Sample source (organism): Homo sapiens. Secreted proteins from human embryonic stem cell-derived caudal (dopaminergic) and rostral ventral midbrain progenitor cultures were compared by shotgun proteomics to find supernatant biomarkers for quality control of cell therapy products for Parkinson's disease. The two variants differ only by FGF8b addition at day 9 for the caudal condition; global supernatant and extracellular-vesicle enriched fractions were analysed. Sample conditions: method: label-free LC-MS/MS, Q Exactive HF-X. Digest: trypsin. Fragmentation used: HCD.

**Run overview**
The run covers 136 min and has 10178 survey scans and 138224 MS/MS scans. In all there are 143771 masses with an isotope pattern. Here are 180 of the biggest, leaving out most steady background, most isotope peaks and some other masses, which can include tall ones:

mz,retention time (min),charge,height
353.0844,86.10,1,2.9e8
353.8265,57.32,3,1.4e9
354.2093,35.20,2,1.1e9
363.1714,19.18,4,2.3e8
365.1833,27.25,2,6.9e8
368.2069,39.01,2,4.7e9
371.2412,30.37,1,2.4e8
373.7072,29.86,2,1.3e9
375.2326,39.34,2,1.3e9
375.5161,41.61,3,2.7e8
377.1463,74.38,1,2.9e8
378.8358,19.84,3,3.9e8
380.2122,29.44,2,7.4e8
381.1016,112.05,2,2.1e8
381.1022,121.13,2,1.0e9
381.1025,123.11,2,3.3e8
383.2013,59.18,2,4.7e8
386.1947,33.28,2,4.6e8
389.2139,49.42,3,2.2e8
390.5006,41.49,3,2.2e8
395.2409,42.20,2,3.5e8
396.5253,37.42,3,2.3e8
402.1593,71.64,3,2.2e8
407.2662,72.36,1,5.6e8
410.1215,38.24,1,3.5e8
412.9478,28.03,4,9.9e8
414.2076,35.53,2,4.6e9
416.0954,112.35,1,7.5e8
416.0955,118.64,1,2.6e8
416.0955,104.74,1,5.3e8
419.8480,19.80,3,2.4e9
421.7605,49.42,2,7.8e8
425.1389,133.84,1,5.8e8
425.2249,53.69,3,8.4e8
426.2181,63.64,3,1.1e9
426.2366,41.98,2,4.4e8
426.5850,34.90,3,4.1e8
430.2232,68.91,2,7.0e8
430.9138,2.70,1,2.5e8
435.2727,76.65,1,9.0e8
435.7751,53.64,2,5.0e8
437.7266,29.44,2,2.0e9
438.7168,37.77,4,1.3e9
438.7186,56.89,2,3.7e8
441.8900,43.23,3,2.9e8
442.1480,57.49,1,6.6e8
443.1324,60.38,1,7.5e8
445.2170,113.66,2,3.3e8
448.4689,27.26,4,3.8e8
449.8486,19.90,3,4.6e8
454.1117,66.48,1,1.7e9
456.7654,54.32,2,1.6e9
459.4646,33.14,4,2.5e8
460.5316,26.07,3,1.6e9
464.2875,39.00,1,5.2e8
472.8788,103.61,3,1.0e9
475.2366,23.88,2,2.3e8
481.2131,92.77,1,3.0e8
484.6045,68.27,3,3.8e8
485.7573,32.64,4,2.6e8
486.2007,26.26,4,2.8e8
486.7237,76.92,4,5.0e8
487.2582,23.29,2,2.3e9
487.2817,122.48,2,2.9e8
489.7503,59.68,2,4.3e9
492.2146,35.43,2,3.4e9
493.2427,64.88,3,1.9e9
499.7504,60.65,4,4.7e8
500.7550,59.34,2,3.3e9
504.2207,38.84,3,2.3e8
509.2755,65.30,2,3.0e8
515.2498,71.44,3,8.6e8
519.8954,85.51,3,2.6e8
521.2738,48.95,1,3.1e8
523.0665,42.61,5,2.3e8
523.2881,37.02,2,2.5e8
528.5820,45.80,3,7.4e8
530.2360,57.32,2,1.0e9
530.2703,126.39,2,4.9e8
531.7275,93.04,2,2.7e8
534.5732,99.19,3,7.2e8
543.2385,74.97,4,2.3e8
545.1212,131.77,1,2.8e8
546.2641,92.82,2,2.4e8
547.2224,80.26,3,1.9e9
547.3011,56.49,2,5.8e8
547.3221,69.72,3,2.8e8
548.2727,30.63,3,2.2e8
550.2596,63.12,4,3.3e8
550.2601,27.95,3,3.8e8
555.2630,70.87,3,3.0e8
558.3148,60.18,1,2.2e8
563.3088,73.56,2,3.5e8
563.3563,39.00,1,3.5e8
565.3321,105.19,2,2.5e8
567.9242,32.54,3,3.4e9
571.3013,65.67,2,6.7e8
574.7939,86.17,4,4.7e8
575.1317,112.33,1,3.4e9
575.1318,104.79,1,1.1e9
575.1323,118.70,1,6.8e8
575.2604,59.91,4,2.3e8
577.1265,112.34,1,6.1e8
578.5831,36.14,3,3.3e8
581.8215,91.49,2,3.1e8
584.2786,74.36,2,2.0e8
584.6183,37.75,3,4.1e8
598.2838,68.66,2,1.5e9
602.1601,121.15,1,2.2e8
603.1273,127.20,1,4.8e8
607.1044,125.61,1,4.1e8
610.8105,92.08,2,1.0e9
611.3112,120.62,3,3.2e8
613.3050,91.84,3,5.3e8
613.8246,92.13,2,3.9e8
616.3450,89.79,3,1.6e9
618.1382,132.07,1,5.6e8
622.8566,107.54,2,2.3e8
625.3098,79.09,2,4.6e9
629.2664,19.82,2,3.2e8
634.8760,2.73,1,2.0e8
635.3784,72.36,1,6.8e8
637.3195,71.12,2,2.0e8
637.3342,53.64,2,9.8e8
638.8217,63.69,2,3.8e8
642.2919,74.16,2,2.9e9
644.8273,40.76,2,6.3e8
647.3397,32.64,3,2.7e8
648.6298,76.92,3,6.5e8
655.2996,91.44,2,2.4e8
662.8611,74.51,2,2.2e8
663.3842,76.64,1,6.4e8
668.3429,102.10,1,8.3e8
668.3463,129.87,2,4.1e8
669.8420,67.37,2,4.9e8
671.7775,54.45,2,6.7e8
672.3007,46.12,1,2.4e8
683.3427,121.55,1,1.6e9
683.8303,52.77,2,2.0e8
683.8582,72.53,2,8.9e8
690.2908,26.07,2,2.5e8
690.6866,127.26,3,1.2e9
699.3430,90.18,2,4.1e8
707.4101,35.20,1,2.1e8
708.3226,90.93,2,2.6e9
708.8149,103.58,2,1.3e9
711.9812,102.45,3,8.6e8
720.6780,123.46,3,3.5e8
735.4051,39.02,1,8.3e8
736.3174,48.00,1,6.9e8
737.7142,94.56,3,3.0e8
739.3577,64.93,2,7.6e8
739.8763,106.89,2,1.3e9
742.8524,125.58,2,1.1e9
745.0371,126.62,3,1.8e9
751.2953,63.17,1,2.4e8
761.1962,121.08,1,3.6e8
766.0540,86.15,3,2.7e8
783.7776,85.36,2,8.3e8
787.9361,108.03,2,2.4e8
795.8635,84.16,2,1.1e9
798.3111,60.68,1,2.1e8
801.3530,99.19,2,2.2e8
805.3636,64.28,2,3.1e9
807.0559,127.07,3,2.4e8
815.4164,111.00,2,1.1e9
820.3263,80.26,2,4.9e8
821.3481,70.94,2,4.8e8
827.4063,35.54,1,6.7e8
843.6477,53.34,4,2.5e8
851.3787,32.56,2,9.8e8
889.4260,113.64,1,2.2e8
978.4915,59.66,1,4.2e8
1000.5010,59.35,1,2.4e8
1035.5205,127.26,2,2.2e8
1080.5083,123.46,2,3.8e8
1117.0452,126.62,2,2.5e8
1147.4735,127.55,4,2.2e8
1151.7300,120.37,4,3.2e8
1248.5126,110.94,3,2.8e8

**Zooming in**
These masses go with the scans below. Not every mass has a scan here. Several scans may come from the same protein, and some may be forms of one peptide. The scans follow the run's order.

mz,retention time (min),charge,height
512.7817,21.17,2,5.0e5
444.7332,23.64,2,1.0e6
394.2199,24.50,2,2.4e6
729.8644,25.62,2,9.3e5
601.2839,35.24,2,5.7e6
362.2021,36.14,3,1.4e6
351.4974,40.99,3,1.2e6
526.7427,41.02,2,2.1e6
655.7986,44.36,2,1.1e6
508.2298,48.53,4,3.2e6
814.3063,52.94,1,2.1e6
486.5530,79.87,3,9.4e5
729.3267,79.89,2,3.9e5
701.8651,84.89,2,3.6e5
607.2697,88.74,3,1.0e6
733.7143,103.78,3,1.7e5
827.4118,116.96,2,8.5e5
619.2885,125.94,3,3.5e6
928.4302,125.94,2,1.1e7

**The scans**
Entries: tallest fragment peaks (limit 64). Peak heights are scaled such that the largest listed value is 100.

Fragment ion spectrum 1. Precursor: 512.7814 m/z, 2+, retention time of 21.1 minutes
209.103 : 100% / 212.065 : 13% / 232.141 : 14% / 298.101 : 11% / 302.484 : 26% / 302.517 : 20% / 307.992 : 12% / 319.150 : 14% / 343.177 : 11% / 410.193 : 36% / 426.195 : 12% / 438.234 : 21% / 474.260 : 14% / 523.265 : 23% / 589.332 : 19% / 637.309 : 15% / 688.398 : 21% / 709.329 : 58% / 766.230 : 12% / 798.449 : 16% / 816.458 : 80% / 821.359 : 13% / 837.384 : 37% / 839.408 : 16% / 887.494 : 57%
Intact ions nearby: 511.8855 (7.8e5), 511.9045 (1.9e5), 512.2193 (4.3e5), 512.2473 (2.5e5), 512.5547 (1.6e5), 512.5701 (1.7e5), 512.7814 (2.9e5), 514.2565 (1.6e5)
Proposed peptides:
1. HAQVATIER (99%)
Peak annotations: 209.10: b2+; 319.15: b3-H2O+; 589.33: y5+; 688.40: y6+; 798.45: y7-H2O+; 816.46: y7+; 887.49: y8+

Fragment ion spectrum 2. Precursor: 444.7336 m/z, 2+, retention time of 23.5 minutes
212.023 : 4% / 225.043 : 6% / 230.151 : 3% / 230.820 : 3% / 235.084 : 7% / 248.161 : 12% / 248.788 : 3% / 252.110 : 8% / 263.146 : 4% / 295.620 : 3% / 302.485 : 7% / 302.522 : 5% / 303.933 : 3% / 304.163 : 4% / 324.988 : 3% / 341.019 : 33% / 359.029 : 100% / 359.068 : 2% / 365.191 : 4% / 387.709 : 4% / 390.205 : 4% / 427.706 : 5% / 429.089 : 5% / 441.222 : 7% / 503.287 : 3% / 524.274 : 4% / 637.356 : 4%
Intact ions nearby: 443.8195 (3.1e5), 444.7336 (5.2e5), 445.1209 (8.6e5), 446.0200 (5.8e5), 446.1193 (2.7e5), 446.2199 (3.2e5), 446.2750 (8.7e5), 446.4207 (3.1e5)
Proposed peptides:
1. NHLFETK (95%)
Peak annotations: 230.15: y2-H2O+; 235.08: b2-NH3+; 248.16: y2+; 252.11: b2+; 365.19: b3+; 387.71: y6++; 524.27: y4+; 637.36: y5+

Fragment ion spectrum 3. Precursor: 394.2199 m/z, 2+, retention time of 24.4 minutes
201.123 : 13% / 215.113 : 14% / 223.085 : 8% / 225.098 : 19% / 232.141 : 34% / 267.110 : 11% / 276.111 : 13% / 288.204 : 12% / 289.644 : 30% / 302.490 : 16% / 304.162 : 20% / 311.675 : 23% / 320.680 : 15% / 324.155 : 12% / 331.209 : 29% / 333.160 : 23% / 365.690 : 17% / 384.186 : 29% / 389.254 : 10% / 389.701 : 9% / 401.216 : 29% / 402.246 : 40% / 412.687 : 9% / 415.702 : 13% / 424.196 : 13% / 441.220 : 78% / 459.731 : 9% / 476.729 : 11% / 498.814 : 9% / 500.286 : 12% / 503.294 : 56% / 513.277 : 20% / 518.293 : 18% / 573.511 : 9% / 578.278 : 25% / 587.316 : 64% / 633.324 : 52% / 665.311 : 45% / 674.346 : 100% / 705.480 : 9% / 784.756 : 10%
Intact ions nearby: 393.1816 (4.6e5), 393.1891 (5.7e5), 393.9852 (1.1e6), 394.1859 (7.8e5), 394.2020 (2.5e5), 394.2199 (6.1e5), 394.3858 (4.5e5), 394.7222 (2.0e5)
Proposed peptides:
1. ISSVPER (98%)
Peak annotations: 201.12: b2+; 304.16: y2+; 384.19: y3-NH3+; 401.22: y3+; 500.29: y4+; 587.32: y5+; 674.35: y6+

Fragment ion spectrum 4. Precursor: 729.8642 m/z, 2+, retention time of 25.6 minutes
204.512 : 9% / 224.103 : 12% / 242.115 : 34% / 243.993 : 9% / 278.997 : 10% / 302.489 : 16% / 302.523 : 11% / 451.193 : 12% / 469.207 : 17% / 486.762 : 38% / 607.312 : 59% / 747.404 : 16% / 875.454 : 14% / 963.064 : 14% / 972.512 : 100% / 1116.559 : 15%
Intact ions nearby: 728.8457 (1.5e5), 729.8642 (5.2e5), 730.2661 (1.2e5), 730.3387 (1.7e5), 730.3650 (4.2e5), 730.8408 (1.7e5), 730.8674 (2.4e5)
Proposed peptides:
1. TGSPGSPGAGGVQSTAK (90%)
Peak annotations: 224.10: internal-GSP-H2O; 242.12: internal-GSP; 469.21: b6-H2O+; 486.76: y11++; 607.31: y14++; 747.40: y8+; 875.45: y10+; 972.51: y11+; 1116.56: y13+

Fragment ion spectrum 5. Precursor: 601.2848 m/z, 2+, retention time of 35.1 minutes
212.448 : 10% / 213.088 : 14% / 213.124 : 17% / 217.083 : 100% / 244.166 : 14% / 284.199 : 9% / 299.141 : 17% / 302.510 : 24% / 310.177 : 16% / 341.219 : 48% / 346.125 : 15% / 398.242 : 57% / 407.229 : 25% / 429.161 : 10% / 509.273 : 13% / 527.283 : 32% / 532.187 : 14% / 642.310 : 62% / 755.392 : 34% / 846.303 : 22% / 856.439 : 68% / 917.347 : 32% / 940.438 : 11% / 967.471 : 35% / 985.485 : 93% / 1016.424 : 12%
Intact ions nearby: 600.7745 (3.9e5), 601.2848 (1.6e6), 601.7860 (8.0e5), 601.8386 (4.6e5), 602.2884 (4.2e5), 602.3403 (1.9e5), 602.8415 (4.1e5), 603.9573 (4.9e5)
Proposed peptides:
1. SEETLDEGPPK (99%)
Peak annotations: 217.08: b2+; 244.17: y2+; 341.22: y3+; 346.13: b3+; 398.24: y4+; 429.16: b4-H2O+; 509.27: y5-H2O+; 527.28: y5+; 642.31: y6+; 755.39: y7+; 856.44: y8+; 967.47: y9-H2O+; 985.49: y9+

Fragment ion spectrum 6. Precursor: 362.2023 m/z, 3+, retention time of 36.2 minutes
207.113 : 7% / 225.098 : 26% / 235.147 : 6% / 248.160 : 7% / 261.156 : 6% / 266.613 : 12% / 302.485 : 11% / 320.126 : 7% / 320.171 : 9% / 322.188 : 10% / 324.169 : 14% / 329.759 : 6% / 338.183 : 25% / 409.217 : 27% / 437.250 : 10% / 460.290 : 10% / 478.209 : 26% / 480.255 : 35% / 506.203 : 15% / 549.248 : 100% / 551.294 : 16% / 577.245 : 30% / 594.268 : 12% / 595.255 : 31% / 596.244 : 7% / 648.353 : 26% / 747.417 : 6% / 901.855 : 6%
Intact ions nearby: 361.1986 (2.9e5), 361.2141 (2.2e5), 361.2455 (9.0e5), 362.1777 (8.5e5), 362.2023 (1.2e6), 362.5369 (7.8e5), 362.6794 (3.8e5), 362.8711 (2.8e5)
Proposed peptides:
1. ISHVPAASFR (99%)
Peak annotations: 320.17: b3-H2O+; 322.19: y2+; 324.17: internal-SHV; 338.18: b3+; 409.22: y3+; 437.25: b4+; 480.26: y4+; 551.29: y5+; 648.35: y6+; 747.42: y7+

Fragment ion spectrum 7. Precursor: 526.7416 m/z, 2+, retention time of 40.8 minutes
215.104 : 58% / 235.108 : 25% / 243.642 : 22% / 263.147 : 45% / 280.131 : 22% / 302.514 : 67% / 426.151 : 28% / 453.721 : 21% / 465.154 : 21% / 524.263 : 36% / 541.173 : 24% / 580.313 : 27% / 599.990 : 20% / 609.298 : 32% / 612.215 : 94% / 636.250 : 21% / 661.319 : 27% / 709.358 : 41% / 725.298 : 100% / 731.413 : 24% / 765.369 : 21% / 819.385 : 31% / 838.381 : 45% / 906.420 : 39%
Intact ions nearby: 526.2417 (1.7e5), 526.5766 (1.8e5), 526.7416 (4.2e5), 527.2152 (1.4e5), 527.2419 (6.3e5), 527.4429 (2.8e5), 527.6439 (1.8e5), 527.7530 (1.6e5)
Proposed peptides:
1. DVIIADC[+119.0041]GK (90%)
Peak annotations: 215.10: b2+; 426.15: y3+; 541.17: y4+; 612.22: y5+; 725.30: y6+; 838.38: y7+

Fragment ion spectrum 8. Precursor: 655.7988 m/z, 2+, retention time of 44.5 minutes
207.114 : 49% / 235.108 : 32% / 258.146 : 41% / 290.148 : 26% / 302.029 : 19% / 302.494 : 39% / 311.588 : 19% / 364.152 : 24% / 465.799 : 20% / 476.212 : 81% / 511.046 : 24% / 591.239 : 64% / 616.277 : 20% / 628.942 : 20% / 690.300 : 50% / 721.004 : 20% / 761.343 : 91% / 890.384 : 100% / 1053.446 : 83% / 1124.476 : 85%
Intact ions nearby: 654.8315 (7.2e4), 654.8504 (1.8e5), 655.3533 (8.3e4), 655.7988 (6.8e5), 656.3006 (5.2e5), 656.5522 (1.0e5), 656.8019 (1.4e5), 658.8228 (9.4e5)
Proposed peptides:
1. SVAYEAVDGEDR (99%)
Peak annotations: 207.11: internal-AY-CO; 235.11: internal-AY; 258.15: b3+; 290.15: y2+; 364.15: internal-AYE; 476.21: y4+; 591.24: y5+; 690.30: y6+; 761.34: y7+; 890.38: y8+; 1053.45: y9+; 1124.48: y10+

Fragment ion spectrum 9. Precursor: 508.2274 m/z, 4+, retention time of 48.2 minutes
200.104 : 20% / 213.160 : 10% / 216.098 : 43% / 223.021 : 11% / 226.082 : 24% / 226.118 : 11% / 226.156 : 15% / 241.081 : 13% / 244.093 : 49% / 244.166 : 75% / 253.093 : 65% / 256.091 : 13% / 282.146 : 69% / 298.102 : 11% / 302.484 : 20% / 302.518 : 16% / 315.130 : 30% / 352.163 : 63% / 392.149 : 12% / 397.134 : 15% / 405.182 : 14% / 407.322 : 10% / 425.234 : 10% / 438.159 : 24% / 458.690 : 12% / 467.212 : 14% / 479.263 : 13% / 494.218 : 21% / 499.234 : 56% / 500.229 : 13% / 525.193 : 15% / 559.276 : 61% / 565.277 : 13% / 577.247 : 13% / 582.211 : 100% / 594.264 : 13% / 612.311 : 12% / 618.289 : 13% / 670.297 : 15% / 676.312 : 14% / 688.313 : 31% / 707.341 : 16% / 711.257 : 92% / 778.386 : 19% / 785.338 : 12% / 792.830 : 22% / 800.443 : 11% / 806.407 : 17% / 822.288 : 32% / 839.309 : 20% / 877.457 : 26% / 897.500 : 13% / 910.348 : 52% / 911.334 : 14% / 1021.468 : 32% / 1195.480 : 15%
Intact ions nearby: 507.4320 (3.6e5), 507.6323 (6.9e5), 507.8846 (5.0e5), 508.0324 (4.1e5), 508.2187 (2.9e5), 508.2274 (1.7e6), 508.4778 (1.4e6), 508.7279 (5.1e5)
Proposed peptides:
1. NEAIQAAHDAVAQEGQC[+119.0041]R (85%)
2. none of these (15%)
Peak annotations: 216.10: a2+; 226.08: b2-H2O+; 244.09: b2+; 298.10: b3-NH3+; 315.13: b3+; 397.13: y2+; 467.21: b9-NH3++; 525.19: y3+; 582.21: y4+; 711.26: y5+; 792.83: y14-H2O++; 822.29: y6-NH3+; 839.31: y6+; 910.35: y7+; 1021.47: b10+; 1195.48: y10+

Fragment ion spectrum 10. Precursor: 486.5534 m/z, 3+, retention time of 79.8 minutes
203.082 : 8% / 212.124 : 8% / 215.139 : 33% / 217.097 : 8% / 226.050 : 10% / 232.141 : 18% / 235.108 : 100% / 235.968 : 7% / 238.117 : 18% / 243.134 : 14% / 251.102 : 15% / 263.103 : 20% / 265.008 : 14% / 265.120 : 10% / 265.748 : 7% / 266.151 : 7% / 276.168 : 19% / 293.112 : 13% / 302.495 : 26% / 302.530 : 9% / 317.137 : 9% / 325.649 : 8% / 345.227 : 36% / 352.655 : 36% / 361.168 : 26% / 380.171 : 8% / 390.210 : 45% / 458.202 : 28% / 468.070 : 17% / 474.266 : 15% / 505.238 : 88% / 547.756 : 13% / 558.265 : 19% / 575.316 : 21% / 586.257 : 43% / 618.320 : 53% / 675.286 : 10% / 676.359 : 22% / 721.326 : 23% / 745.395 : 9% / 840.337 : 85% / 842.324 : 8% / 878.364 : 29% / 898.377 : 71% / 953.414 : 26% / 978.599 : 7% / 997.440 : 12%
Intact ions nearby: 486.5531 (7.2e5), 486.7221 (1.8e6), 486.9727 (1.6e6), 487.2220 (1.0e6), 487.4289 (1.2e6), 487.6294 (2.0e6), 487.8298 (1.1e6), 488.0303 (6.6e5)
Proposed peptides:
1. DFTPVC[+119.0041]TTELGR (90%)
Peak annotations: 232.14: y2+; 235.11: a2+; 263.10: b2+; 345.23: y3+; 474.27: y4+; 547.76: y9++; 575.32: y5+; 676.36: y6+; 898.38: y7+; 997.44: y8+

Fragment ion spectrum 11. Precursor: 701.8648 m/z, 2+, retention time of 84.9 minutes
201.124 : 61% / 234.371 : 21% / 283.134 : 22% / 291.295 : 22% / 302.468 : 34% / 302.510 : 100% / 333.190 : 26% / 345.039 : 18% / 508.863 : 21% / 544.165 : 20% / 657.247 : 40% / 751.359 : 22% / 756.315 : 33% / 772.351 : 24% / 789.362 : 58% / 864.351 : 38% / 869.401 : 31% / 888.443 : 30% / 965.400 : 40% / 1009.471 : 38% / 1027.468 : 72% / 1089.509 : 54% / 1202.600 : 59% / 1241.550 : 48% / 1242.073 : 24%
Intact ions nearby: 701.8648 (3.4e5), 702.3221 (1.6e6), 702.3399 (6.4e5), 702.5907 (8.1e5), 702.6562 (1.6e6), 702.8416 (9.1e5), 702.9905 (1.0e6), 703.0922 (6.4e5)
Proposed peptides:
1. TVLSNVQEELDR (90%)
Peak annotations: 201.12: b2+; 772.35: y6-NH3+; 789.36: y6+; 888.44: y7+; 1089.51: y9+; 1202.60: y10+

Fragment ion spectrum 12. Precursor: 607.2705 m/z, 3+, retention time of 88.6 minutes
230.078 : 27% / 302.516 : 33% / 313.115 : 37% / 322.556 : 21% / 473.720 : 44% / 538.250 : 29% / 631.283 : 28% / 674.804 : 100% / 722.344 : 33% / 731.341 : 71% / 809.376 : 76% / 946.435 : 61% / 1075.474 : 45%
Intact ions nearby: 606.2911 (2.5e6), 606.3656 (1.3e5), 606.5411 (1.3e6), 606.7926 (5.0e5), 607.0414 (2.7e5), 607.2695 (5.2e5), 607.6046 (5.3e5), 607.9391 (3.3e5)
Proposed peptides:
1. GDGELSWEHSDGDIFR (99%)
Peak annotations: 230.08: b3+; 473.72: y8++; 538.25: y9++; 631.28: y10++; 674.80: y11++; 722.34: y6+; 731.34: y12++; 809.38: y7+; 946.44: y8+; 1075.47: y9+

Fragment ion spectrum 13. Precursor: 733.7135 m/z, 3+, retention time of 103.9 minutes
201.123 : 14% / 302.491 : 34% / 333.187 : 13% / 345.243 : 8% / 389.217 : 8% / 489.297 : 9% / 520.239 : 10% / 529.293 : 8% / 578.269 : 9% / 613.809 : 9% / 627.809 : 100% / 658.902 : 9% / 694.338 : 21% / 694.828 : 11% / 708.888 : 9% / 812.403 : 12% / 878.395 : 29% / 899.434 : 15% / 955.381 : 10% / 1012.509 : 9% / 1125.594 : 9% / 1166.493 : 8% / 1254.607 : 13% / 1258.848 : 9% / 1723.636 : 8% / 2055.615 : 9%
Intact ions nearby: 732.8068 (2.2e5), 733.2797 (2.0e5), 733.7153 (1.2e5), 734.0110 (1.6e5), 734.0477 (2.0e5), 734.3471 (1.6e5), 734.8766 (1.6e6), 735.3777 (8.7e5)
Proposed peptides:
1. TRYEDVNPVLLSGPEAPWR (90%)
Peak annotations: 529.29: y4+; 812.40: y7+; 878.40: b7+; 899.43: y8+; 1012.51: y9+; 1125.59: y10+

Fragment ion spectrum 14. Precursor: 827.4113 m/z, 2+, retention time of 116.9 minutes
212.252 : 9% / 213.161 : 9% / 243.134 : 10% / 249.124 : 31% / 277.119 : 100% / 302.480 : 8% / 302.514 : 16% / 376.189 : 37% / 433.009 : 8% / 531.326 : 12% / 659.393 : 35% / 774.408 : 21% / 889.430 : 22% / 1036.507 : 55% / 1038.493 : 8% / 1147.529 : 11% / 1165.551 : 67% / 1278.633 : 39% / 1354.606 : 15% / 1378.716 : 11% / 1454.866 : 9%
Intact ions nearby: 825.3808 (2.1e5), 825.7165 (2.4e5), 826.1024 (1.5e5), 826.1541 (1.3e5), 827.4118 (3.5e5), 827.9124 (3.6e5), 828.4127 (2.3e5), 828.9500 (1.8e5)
Proposed peptides:
1. FEVIEFDDGAGSVLR (99%)
Peak annotations: 213.16: internal-VI; 243.13: internal-IE; 249.12: a2+; 277.12: b2+; 376.19: b3+; 531.33: y5+; 774.41: y8+; 889.43: y9+; 1036.51: y10+; 1147.53: y11-H2O+; 1165.55: y11+; 1278.63: y12+

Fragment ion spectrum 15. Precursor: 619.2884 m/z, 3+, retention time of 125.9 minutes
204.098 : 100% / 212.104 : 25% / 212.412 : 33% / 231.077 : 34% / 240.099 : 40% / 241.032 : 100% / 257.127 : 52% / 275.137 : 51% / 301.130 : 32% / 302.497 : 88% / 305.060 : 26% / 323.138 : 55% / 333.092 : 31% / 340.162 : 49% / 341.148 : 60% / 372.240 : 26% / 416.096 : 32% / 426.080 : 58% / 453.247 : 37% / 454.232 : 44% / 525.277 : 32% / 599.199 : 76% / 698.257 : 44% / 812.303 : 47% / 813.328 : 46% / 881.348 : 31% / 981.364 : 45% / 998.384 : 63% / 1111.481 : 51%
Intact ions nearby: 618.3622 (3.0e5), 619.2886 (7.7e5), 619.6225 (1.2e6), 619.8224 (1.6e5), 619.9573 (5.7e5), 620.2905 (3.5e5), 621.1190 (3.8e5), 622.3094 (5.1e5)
Proposed peptides:
1. VC[+119.0041]NYVNWIQQTIAAN (85%)
2. none of these (15%)
Peak annotations: 204.10: y2+; 257.13: y3-H2O+; 275.14: y3+; 599.20: b4+; 698.26: b5+; 812.30: b6+; 981.36: b7-NH3+; 998.38: b7+; 1111.48: b8+

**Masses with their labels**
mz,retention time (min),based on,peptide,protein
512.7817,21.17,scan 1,HAQVATIER,LRRC4B
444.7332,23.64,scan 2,NHLFETK,FKBP3
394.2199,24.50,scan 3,ISSVPER,RTN4R
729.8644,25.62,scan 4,TGSPGSPGAGGVQSTAK,DYNC1LI2
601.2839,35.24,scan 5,SEETLDEGPPK,FKBP3
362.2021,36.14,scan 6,ISHVPAASFR,RTN4R
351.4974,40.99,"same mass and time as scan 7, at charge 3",DVIIADC[+119.0041]GK,PPIB
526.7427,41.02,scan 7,DVIIADC[+119.0041]GK,PPIB
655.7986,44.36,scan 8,SVAYEAVDGEDR,PTPRF
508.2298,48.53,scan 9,NEAIQAAHDAVAQEGQC[+119.0041]R,UCHL1
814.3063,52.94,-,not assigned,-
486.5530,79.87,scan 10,DFTPVC[+119.0041]TTELGR,PRDX6
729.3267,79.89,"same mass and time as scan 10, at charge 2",DFTPVC[+119.0041]TTELGR,PRDX6
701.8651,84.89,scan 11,TVLSNVQEELDR,DYNC1LI2
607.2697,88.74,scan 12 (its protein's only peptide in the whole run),GDGELSWEHSDGDIFR,CHRDL1 (rests on one peptide)
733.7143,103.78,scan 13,TRYEDVNPVLLSGPEAPWR,MINPP1
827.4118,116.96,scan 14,FEVIEFDDGAGSVLR,PTPRF
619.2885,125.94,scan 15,VC[+119.0041]NYVNWIQQTIAAN,"Trypsin (P00761) of Sus scrofa, a contaminant"
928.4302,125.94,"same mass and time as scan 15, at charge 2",VC[+119.0041]NYVNWIQQTIAAN,"Trypsin (P00761) of Sus scrofa, a contaminant"

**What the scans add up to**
- Scans 2 and 5: 2 peptides of Peptidyl-prolyl cis-trans isomerase FKBP3 (FKBP3, Q00688). These scans cover residues 64-70 and 100-110 of its 224 residues.
- Scans 3 and 6: 2 peptides of Reticulon-4 receptor (RTN4R, Q9BZR6). These scans cover residues 69-78 and 190-196 of its 473 residues.
- Scans 4 and 11: 2 peptides of Cytoplasmic dynein 1 light intermediate chain 2 (DYNC1LI2, O43237). These scans cover residues 441-457 and 463-474 of its 492 residues.
- Scans 8 and 14: 2 peptides of Receptor-type tyrosine-protein phosphatase F (PTPRF, P10586). These scans cover residues 78-92 and 643-654 of its 1907 residues.